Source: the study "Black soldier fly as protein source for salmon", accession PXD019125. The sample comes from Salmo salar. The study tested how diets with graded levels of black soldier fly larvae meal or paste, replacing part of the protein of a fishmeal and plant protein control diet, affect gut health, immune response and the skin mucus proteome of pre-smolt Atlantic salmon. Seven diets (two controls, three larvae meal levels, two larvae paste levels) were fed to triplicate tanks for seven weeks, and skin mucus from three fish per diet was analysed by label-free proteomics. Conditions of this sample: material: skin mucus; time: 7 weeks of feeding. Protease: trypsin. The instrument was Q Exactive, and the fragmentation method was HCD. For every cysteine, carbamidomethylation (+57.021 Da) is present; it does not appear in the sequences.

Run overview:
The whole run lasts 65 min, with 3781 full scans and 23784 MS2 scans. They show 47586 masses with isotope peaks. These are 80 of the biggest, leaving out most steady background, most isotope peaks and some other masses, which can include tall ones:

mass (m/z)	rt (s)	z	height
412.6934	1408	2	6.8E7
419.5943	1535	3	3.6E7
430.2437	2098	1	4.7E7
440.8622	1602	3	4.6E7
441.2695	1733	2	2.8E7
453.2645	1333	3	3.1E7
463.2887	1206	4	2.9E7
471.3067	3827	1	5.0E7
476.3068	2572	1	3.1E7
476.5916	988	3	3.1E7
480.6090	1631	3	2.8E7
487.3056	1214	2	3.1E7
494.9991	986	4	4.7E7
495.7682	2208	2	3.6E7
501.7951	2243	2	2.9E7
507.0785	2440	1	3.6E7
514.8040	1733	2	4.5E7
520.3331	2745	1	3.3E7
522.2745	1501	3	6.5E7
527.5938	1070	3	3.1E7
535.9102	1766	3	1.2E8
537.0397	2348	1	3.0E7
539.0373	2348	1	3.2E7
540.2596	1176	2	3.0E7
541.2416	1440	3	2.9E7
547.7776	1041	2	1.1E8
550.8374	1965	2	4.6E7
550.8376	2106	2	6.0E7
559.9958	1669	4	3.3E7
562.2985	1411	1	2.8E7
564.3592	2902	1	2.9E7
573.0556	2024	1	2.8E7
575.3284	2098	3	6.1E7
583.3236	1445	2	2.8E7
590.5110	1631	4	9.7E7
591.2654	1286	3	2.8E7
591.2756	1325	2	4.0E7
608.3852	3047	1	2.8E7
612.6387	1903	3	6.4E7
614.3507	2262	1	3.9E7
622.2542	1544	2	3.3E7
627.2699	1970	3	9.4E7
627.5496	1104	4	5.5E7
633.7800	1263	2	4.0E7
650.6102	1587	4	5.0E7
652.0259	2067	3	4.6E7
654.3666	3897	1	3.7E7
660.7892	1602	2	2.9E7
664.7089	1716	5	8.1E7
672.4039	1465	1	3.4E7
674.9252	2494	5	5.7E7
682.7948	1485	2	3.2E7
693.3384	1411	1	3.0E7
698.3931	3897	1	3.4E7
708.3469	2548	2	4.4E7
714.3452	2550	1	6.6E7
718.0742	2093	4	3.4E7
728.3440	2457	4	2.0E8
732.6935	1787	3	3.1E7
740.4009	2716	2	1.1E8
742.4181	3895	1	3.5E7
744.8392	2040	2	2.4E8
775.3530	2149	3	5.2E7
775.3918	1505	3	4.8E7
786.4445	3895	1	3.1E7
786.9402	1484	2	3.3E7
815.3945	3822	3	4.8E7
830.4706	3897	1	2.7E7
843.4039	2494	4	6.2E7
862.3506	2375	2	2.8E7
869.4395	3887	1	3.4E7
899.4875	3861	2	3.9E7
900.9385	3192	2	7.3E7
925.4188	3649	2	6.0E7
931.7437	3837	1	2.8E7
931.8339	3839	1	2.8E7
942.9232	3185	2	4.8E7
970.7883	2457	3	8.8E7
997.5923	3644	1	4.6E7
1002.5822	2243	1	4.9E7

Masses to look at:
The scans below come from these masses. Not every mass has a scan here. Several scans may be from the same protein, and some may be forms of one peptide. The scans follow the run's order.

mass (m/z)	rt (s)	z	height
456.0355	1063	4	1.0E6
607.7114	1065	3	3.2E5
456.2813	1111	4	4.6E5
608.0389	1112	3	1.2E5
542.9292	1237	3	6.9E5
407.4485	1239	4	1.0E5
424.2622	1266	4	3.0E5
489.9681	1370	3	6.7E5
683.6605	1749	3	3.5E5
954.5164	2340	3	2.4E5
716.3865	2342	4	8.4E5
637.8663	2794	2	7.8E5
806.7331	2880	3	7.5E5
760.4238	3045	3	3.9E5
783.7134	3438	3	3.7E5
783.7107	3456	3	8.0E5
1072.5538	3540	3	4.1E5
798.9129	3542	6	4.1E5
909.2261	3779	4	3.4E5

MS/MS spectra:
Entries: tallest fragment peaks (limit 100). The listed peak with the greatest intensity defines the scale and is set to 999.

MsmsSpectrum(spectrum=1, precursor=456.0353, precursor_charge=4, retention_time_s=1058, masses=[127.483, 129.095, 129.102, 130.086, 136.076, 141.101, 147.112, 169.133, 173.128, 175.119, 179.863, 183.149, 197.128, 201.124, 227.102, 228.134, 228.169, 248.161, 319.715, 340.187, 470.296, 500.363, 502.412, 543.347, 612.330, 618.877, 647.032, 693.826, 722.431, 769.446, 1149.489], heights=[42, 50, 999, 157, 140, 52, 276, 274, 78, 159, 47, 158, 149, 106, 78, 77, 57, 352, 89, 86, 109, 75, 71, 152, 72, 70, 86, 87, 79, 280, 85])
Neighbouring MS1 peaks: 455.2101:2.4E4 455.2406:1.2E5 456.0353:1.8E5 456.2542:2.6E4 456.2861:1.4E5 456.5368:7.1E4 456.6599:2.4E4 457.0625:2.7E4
Potential peptides:
* KVEIVQVKKPEPVVTK 90%
Source protein: Keratin, type I cytoskeletal 13 (LOC106587847, A0A1S3PWC1) (or a close relative)
Peak annotations: 147.11 -> y1+ | 248.16 -> y2+ | 543.35 -> y5+ | 769.45 -> y7+ | 228.17 -> b2+ | 470.30 -> b4+ | 129.10 -> y1-H2O+ | 130.09 -> y1-NH3+ | 340.19 -> b3-NH3+

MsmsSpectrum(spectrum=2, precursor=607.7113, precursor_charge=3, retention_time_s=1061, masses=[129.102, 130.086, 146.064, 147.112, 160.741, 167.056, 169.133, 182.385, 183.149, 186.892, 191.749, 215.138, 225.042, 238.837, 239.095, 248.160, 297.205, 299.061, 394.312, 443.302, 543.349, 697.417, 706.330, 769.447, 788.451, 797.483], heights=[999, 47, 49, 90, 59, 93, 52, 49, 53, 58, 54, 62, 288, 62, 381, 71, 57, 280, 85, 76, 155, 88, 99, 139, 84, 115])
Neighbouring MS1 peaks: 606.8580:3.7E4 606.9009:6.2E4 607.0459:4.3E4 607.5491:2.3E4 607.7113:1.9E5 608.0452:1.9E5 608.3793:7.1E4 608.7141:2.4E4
The same neutral mass as scan 1, in a different charge state and at about the same time. Shared peaks include that scan's y1+, y2+, y5+ and y7+.
Potential peptides:
* KVEIVQVKKPEPVVTK 90%
Source protein: Keratin, type I cytoskeletal 13 (LOC106587847, A0A1S3PWC1) (or a close relative)
Peak annotations: 147.11 -> y1+ | 248.16 -> y2+ | 543.35 -> y5+ | 769.45 -> y7+ | 797.48 -> y14++ | 697.42 -> b6+ | 129.10 -> y1-H2O+ | 130.09 -> y1-NH3+ | 215.14 -> y4-NH3++

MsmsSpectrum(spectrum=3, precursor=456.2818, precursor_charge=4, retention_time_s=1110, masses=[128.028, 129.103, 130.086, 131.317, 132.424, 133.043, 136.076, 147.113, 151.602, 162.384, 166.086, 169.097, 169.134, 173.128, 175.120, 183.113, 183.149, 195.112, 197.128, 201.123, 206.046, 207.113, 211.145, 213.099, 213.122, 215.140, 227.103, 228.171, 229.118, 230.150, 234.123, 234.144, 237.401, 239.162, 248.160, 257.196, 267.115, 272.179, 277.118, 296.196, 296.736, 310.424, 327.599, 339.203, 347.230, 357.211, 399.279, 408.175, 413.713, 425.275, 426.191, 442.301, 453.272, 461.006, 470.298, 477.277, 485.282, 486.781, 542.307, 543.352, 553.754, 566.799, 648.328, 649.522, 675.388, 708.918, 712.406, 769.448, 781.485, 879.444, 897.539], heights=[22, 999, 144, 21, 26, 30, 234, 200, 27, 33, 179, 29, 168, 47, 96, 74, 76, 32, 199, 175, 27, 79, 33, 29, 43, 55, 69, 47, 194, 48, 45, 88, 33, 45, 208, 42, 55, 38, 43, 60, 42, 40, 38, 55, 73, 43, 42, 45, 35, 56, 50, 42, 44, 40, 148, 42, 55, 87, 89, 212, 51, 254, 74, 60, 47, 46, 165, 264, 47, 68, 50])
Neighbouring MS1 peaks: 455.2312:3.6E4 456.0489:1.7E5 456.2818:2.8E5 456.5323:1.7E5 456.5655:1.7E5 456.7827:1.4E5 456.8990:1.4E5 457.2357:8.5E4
Potential peptides:
* KVEIVEVKKPEPVVTK 99%
Source protein: Keratin, type I cytoskeletal 13 (LOC106587847, A0A1S3PWC1) (or a close relative)
Peak annotations: 147.11 -> y1+ | 248.16 -> y2+ | 347.23 -> y3+ | 543.35 -> y5+ | 272.18 -> y5++ | 769.45 -> y7+ | 897.54 -> y8+ | 228.17 -> b2+ | 357.21 -> b3+ | 470.30 -> b4+ | 129.10 -> y1-H2O+ | 130.09 -> y1-NH3+ | 230.15 -> y2-H2O+ | 215.14 -> y4-NH3++ | 211.15 -> b2-NH3+ | 339.20 -> b3-H2O+ | 453.27 -> b4-NH3+ | 442.30 -> a4+ | 296.20 -> int. PVV

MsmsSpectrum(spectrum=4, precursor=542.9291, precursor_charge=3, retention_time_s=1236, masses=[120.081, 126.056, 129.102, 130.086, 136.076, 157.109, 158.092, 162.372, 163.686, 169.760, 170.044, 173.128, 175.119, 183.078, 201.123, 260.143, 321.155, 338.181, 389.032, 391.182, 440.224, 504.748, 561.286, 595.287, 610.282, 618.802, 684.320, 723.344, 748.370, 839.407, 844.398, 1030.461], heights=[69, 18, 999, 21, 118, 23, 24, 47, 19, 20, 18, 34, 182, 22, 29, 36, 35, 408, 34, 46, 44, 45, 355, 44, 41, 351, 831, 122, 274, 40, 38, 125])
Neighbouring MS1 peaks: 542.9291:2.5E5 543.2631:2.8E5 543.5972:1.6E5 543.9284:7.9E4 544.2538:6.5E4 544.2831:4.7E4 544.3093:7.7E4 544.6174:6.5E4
Potential peptides:
* MKMDIERQAGEYR 99%
Source protein: Keratin, type I cytoskeletal 13 (LOC106587847, A0A1S3PWC1) (or a close relative)
Peak annotations: 175.12 -> y1+ | 338.18 -> y2+ | 595.29 -> y5+ | 723.34 -> y6+ | 440.22 -> y7++ | 504.75 -> y8++ | 561.29 -> y9++ | 618.80 -> y10++ | 684.32 -> y11++ | 748.37 -> y12++ | 260.14 -> b2+ | 391.18 -> b3+ | 157.11 -> y1-H2O+ | 158.09 -> y1-NH3+ | 321.16 -> y2-NH3+ | 610.28 -> y10-NH3++ | 136.08 -> imm Y

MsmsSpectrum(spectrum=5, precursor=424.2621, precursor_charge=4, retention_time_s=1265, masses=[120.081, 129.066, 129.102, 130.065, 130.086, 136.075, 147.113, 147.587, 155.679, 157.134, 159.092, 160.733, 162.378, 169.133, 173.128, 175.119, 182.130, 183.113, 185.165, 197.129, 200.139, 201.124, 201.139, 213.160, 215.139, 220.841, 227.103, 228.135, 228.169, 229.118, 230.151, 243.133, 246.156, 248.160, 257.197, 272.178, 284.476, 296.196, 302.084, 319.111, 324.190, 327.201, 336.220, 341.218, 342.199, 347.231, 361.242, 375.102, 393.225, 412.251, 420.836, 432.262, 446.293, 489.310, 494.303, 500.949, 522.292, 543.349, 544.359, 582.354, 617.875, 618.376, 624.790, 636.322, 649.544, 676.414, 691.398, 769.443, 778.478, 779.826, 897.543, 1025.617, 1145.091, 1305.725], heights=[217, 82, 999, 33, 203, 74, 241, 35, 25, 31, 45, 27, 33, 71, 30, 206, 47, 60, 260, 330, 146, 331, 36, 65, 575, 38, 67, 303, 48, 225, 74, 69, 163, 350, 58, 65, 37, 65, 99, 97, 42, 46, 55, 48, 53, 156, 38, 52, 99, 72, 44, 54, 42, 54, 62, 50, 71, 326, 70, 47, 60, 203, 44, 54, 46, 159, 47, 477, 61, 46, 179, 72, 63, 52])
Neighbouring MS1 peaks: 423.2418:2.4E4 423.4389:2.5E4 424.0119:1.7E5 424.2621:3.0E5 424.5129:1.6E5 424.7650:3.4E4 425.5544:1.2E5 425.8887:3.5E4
Potential peptides:
* VEIVQVKKPEPVVTK as its M+1 isotope 99%
Source protein: Keratin, type I cytoskeletal 13 (LOC106587847, A0A1S3PWC1) (or a close relative)
Peak annotations: 147.11 -> y1+ | 248.16 -> y2+ | 347.23 -> y3+ | 446.29 -> y4+ | 543.35 -> y5+ | 272.18 -> y5++ | 769.44 -> y7+ | 897.54 -> y8+ | 1025.62 -> y9+ | 676.41 -> y12++ | 229.12 -> b2+ | 342.20 -> b3+ | 341.22 -> b9+++ | 129.10 -> y1-H2O+ | 130.09 -> y1-NH3+ | 230.15 -> y2-H2O+ | 215.14 -> y4-NH3++ | 617.88 -> y11-H2O++ | 618.38 -> y11-NH3++ | 324.19 -> b3-H2O+ | 778.48 -> b7-H2O+ | 201.12 -> a2+ | 169.13 -> int. PV-CO | 185.17 -> int. IV-CO | 197.13 -> int. PV | 200.14 -> int. VQ-CO | 213.16 -> int. IV | 227.10 -> int. PE | 228.14 -> int. VQ | 228.17 -> int. VK | 243.13 -> int. EI | 257.20 -> int. KK | 296.20 -> int. PVV | 327.20 -> int. VQV | 522.29 -> int. PEPVV

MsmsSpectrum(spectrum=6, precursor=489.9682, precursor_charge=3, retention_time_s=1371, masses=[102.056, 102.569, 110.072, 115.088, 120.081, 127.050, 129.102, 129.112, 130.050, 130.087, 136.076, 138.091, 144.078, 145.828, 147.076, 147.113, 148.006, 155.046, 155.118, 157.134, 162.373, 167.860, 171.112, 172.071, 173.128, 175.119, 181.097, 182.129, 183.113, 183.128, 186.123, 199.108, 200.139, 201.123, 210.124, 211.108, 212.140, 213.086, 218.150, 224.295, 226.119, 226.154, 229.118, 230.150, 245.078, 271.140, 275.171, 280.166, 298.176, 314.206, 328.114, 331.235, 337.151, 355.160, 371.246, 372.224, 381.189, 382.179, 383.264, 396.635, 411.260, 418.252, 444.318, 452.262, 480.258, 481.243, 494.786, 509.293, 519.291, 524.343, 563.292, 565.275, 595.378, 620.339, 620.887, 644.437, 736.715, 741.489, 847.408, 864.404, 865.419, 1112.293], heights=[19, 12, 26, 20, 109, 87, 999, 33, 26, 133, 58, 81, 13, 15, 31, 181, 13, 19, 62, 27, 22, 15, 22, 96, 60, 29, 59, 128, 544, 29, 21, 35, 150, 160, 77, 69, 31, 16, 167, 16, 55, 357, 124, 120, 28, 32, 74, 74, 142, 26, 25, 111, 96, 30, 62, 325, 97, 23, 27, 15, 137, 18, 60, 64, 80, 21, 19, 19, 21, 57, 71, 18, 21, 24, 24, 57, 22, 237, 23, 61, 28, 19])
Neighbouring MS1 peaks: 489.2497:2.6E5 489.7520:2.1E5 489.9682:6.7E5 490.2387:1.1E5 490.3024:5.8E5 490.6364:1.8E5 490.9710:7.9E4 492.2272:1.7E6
Potential peptides:
* QVGNVTKPTVIIAK 99%
Source protein: Fatty acid-binding protein, brain (FABP7, B5XFW4)
Peak annotations: 147.11 -> y1+ | 218.15 -> y2+ | 331.24 -> y3+ | 444.32 -> y4+ | 644.44 -> y6+ | 741.49 -> y7+ | 371.25 -> y7++ | 620.89 -> y12++ | 129.10 -> y1-H2O+ | 130.09 -> y1-NH3+ | 201.12 -> y2-NH3+ | 314.21 -> y3-NH3+ | 210.12 -> b2-H2O+ | 211.11 -> b2-NH3+ | 381.19 -> b4-H2O+ | 480.26 -> b5-H2O+ | 481.24 -> b5-NH3+ | 200.14 -> a2+ | 271.14 -> int. VGN | 280.17 -> int. PTV-H2O | 298.18 -> int. PTV | 411.26 -> int. PTVI | 524.34 -> int. PTVII | 595.38 -> int. PTVIIA

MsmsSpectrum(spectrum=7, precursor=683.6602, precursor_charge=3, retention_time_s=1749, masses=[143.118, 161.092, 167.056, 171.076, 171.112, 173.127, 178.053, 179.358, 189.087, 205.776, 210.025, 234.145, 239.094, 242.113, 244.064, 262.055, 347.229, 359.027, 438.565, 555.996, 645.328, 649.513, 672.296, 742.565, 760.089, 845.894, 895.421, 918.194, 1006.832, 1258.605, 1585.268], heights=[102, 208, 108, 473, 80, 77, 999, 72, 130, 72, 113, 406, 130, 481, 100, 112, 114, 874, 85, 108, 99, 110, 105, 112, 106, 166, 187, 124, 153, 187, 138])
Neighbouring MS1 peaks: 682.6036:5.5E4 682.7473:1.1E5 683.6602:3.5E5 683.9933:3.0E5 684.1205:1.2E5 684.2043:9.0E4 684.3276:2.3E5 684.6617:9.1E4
Potential peptides:
* TSAVESSEGAYKEAYEISK 90%
Source protein: 14-3-3 protein eta (1433F, B5X330)
Peak annotations: 234.15 -> y2+ | 347.23 -> y3+ | 845.89 -> y15++ | 895.42 -> y16++ | 189.09 -> b2+ | 171.08 -> b2-H2O+ | 242.11 -> b3-H2O+ | 161.09 -> a2+

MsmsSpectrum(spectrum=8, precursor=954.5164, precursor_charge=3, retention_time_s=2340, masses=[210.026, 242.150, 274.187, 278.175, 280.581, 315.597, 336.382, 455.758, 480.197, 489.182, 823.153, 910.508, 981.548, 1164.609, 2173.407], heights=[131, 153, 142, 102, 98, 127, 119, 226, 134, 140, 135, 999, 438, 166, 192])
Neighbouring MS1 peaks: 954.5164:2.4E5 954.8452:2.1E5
Potential peptides:
* AAVAWEAGKPLSIEEVEVAPPKANEVR as its M+1 isotope 60%
* anything else 40%
Source protein: S-(hydroxymethyl)glutathione dehydrogenase (ADHX, B5XA77), if the peptide is right
Peak annotations: 274.19 -> y2+ | 910.51 -> y8+ | 455.76 -> y8++ | 981.55 -> y9+ | 242.15 -> b3+ | 1164.61 -> b12-NH3+

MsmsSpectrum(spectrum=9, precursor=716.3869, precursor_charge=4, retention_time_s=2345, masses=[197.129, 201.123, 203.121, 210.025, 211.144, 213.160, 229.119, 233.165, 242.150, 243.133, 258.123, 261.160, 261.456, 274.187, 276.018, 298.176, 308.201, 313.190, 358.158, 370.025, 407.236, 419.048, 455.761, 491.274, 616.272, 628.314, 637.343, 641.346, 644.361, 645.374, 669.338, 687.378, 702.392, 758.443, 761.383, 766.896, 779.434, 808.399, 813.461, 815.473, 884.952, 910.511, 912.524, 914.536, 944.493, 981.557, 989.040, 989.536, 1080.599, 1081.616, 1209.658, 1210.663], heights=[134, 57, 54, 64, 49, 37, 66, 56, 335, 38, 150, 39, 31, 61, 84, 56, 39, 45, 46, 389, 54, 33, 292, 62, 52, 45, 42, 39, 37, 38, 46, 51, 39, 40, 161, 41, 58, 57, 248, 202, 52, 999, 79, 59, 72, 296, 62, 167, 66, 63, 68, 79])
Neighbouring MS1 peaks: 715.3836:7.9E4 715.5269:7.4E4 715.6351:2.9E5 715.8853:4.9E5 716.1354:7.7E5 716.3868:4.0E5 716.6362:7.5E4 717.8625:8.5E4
Potential peptides:
* AAVAWEAGKPLSIEEVEVAPPKANEVR as its M+2 isotope 90%
Source protein: S-(hydroxymethyl)glutathione dehydrogenase (ADHX, B5XA77)
Peak annotations: 274.19 -> y2+ | 813.46 -> y7+ | 407.24 -> y7++ | 910.51 -> y8+ | 455.76 -> y8++ | 981.56 -> y9+ | 491.27 -> y9++ | 1080.60 -> y10+ | 1209.66 -> y11+ | 989.04 -> y18++ | 702.39 -> y19+++ | 1081.62 -> y20++ | 242.15 -> b3+ | 313.19 -> b4+ | 628.31 -> b6+ | 201.12 -> int. LS | 211.14 -> int. PL | 229.12 -> int. EV | 243.13 -> int. IE | 258.12 -> int. AW | 298.18 -> int. PLS | 989.54 -> y18++ isotope | 1210.66 -> y11+ isotope

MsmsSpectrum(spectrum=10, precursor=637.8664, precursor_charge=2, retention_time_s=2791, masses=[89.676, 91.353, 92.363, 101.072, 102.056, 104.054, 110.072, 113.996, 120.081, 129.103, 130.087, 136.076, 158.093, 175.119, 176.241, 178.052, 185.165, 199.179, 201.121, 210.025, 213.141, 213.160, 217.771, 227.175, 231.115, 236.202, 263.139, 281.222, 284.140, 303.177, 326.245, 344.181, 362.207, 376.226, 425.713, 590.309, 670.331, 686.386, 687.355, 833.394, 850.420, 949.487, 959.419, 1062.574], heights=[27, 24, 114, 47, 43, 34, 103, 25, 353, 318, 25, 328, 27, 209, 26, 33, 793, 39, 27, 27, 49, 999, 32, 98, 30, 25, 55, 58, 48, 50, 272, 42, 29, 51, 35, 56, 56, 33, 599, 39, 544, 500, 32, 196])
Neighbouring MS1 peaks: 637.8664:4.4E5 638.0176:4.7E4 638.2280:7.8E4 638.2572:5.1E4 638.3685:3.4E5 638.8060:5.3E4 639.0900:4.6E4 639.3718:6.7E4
Potential peptides:
* VLIVYPWTQR 99%
Source protein: Hemoglobin subunit beta-1 (HBB1, C0H824) (or a close relative)
Peak annotations: 175.12 -> y1+ | 303.18 -> y2+ | 590.31 -> y4+ | 687.36 -> y5+ | 344.18 -> y5++ | 850.42 -> y6+ | 425.71 -> y6++ | 949.49 -> y7+ | 1062.57 -> y8+ | 213.16 -> b2+ | 326.25 -> b3+ | 158.09 -> y1-NH3+ | 670.33 -> y5-NH3+ | 833.39 -> y6-NH3+ | 185.17 -> a2+ | 199.18 -> int. LI-CO | 227.18 -> int. LI | 263.14 -> int. VY | 284.14 -> int. PW | 101.07 -> imm Q | 136.08 -> imm Y

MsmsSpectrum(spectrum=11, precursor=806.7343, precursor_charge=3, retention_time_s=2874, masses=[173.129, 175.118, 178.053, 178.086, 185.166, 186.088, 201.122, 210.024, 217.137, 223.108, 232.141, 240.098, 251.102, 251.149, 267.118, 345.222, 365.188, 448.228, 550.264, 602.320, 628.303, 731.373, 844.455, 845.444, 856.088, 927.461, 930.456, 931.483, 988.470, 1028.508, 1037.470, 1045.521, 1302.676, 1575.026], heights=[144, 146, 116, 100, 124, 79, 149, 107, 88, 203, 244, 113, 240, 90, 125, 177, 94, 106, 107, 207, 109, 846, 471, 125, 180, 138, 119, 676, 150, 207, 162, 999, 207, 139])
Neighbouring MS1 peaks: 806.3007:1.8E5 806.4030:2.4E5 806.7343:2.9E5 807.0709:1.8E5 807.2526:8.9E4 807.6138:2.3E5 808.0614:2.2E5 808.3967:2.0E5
Potential peptides:
* YSMQLNHLQGTVNSLEQELGR as its M+1 isotope 95%
Source protein: Keratin, type I cytoskeletal 13 (LOC106587847, A0A1S3PWC1) (or a close relative)
Peak annotations: 175.12 -> y1+ | 232.14 -> y2+ | 345.22 -> y3+ | 602.32 -> y5+ | 731.37 -> y6+ | 844.46 -> y7+ | 931.48 -> y8+ | 1045.52 -> y9+ | 1302.68 -> y12+ | 251.10 -> b2+ | 1028.51 -> y9-NH3+ | 628.30 -> b11-H2O++ | 223.11 -> a2+ | 173.13 -> int. TV-CO | 186.09 -> int. QG | 201.12 -> int. TV | 251.15 -> int. HL

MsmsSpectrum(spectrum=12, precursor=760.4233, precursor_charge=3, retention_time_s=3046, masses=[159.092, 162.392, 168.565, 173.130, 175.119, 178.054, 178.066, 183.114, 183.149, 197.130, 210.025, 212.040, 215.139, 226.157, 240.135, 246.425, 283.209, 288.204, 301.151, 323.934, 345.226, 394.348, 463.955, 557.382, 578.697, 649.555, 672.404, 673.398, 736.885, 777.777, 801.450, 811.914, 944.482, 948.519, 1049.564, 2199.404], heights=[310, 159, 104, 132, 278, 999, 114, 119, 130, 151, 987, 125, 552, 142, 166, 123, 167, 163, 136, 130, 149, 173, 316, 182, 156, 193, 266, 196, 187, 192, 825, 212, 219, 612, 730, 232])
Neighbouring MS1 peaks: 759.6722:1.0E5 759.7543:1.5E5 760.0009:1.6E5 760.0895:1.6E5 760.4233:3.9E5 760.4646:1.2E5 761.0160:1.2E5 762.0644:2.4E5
Potential peptides:
* EIKDGKLVMTLTFEDIVAVR as its M+2 isotope 90%
Source protein: Fatty acid-binding protein, brain (FABP7, B5XFW4)
Peak annotations: 175.12 -> y1+ | 345.23 -> y3+ | 557.38 -> y5+ | 672.40 -> y6+ | 801.45 -> y7+ | 948.52 -> y8+ | 1049.56 -> y9+ | 215.14 -> a2+ | 301.15 -> int. KDG

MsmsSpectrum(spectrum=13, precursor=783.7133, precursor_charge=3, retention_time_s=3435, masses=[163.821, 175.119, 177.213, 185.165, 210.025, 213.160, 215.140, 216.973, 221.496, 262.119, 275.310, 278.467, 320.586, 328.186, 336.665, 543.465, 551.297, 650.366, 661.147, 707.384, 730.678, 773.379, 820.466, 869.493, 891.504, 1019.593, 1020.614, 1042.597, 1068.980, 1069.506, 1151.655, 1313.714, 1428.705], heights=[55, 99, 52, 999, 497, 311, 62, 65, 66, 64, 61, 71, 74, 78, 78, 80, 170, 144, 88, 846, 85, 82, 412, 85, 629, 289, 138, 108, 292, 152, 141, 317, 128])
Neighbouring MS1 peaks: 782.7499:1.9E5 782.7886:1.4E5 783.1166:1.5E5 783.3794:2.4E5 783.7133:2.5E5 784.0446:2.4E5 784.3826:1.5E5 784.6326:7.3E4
Potential peptides:
* LVDSDNFDEYMKALGVGFATR as its M+1 isotope 65%
* LVDSENFDDYMKALGVGFATR as its M+1 isotope 25%
Source protein: Fatty acid-binding protein, brain (FABP7, B5XFW4), if the peptide is right
Peak annotations under the best match: 175.12 -> y1+ | 551.30 -> y5+ | 650.37 -> y6+ | 707.38 -> y7+ | 820.47 -> y8+ | 891.50 -> y9+ | 1019.59 -> y10+ | 1313.71 -> y12+ | 213.16 -> b2+ | 328.19 -> b3+ | 185.17 -> a2+ | 262.12 -> int. NF

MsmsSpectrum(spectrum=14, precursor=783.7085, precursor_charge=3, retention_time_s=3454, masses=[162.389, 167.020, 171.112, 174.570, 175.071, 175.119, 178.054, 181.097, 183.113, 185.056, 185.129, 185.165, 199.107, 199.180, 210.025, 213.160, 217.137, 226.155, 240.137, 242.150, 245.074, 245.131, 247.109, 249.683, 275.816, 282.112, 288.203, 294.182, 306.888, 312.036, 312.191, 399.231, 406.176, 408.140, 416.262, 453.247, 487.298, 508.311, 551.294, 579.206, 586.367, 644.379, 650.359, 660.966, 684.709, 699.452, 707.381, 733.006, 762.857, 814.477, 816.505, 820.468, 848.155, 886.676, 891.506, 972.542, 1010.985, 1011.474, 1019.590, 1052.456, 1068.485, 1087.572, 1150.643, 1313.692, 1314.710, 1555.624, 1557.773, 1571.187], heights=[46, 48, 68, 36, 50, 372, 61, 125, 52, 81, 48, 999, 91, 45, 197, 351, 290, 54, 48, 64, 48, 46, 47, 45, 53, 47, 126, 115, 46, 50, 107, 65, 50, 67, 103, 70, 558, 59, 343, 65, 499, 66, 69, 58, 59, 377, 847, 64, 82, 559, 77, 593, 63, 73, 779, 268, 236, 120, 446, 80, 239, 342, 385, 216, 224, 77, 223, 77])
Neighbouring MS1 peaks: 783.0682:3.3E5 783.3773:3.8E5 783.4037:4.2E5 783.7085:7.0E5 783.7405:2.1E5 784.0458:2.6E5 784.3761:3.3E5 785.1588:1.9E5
Potential peptides:
* LVDSDNFDEYMKALGVGFATR as its M+1 isotope 75%
* LVDSDN[Deamidated]FDEYMKALGVGFATR 15%
* anything else 10%
Source protein: Fatty acid-binding protein, brain (FABP7, B5XFW4)
Peak annotations under the best match: 175.12 -> y1+ | 551.29 -> y5+ | 650.36 -> y6+ | 707.38 -> y7+ | 820.47 -> y8+ | 891.51 -> y9+ | 1019.59 -> y10+ | 1150.64 -> y11+ | 1313.69 -> y12+ | 1557.77 -> y14+ | 1010.99 -> y18++ | 1068.49 -> y19++ | 213.16 -> b2+ | 185.17 -> a2+ | 171.11 -> int. LG | 185.13 -> int. AL | 242.15 -> int. ALG | 408.14 -> int. DEY

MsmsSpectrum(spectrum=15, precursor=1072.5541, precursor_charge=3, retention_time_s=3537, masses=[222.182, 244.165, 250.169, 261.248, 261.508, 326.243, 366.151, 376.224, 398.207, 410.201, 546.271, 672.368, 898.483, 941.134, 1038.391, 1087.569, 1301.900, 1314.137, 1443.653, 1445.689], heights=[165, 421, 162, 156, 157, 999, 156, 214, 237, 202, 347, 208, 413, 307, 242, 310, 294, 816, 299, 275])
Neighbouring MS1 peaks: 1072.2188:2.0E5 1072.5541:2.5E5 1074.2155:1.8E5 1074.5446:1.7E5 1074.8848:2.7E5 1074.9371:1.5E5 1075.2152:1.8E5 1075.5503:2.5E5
Potential peptides:
* VLIVYPWTQRYFGSFGDVSTPAAIMGNPK as its M+1 isotope 60%
* anything else 40%
Source protein: Hemoglobin subunit beta-1 (HBB1, C0H824) (or a close relative), if the peptide is right
Peak annotations: 244.17 -> y2+ | 546.27 -> y5+ | 898.48 -> y9+ | 1314.14 -> y24++ | 326.24 -> b3+ | 398.21 -> y4-NH3+ | 376.22 -> int. IVY

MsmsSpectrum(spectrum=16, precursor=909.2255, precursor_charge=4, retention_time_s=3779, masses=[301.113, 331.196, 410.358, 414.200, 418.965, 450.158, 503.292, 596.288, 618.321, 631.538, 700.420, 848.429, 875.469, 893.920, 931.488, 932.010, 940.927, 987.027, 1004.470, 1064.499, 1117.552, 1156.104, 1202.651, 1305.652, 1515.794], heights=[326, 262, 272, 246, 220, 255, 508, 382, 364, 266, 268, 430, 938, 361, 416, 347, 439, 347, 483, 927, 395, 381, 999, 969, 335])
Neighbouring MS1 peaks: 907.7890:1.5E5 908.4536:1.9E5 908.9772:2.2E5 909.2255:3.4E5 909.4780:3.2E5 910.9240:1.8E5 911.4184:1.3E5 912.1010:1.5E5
Potential peptides:
* LGPYSQDTAALLGQDLQLLTTKLQTDMVDAKER as its M+1 isotope 80%
* LGPYSQDTAALLGQDLQLLTTKLQ[Deamidated]TDMVDAKER 10%
* anything else 10%
Source protein: Apolipoprotein Eb (LOC106605689, A0A1S3RXT3)
Peak annotations under the best match: 503.29 -> y4+ | 618.32 -> y5+ | 848.43 -> y7+ | 1064.50 -> y9+ | 1305.65 -> y11+ | 1004.47 -> b10+ | 1117.55 -> b11+ | 987.03 -> y17-NH3++ | 1156.10 -> b22-NH3++ | 301.11 -> int. GQD | 331.20 -> int. TTK | 414.20 -> int. LGQD

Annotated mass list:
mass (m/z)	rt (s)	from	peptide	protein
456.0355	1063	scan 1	KVEIVQVKKPEPVVTK	Keratin, type I cytoskeletal 13 (A0A1S3PWC1) (or a close relative)
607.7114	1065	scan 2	KVEIVQVKKPEPVVTK	Keratin, type I cytoskeletal 13 (A0A1S3PWC1) (or a close relative)
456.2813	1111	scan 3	KVEIVEVKKPEPVVTK	Keratin, type I cytoskeletal 13 (A0A1S3PWC1) (or a close relative)
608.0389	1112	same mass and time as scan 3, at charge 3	KVEIVEVKKPEPVVTK	Keratin, type I cytoskeletal 13 (A0A1S3PWC1) (or a close relative)
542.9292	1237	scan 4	MKMDIERQAGEYR	Keratin, type I cytoskeletal 13 (A0A1S3PWC1) (or a close relative)
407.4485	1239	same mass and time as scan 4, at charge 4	MKMDIERQAGEYR	Keratin, type I cytoskeletal 13 (A0A1S3PWC1) (or a close relative)
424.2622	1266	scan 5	VEIVQVKKPEPVVTK as its M+1 isotope	Keratin, type I cytoskeletal 13 (A0A1S3PWC1) (or a close relative)
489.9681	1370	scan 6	QVGNVTKPTVIIAK	FABP7
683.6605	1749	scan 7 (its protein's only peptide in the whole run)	TSAVESSEGAYKEAYEISK	14-3-3 protein eta (B5X330) (rests on one peptide)
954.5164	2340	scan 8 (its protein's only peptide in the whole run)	AAVAWEAGKPLSIEEVEVAPPKANEVR as its M+1 isotope (uncertain)	ADHX, if the peptide is right (rests on one peptide)
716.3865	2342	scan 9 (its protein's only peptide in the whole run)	AAVAWEAGKPLSIEEVEVAPPKANEVR as its M+2 isotope	ADHX (rests on one peptide)
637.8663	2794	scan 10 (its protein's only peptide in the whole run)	VLIVYPWTQR	HBB1 (or a close relative) (rests on one peptide)
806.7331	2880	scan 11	YSMQLNHLQGTVNSLEQELGR as its M+1 isotope	Keratin, type I cytoskeletal 13 (A0A1S3PWC1) (or a close relative)
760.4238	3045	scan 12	EIKDGKLVMTLTFEDIVAVR as its M+2 isotope	FABP7
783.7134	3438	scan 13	LVDSDNFDEYMKALGVGFATR as its M+1 isotope (uncertain)	FABP7, if the peptide is right
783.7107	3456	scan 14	LVDSDNFDEYMKALGVGFATR as its M+1 isotope (uncertain)	FABP7
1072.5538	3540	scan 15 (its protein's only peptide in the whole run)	VLIVYPWTQRYFGSFGDVSTPAAIMGNPK as its M+1 isotope (uncertain)	HBB1 (or a close relative), if the peptide is right (rests on one peptide)
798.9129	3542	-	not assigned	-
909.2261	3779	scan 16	LGPYSQDTAALLGQDLQLLTTKLQTDMVDAKER as its M+1 isotope (uncertain)	Apolipoprotein Eb (A0A1S3RXT3)

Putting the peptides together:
- Scans 1, 2, 3, 4, 5 and 11: 5 peptides of Keratin, type I cytoskeletal 13 (LOC106587847, A0A1S3PWC1). These scans cover residues 329-362 and 395-410 of its 438 residues. 1 of the peptides could also come from a close relative.
- Scans 6, 12 and 14: 3 peptides of Fatty acid-binding protein, brain (FABP7, B5XFW4). These scans cover residues 11-45 and 108-127 of its 132 residues. Scan 13 may belong here too.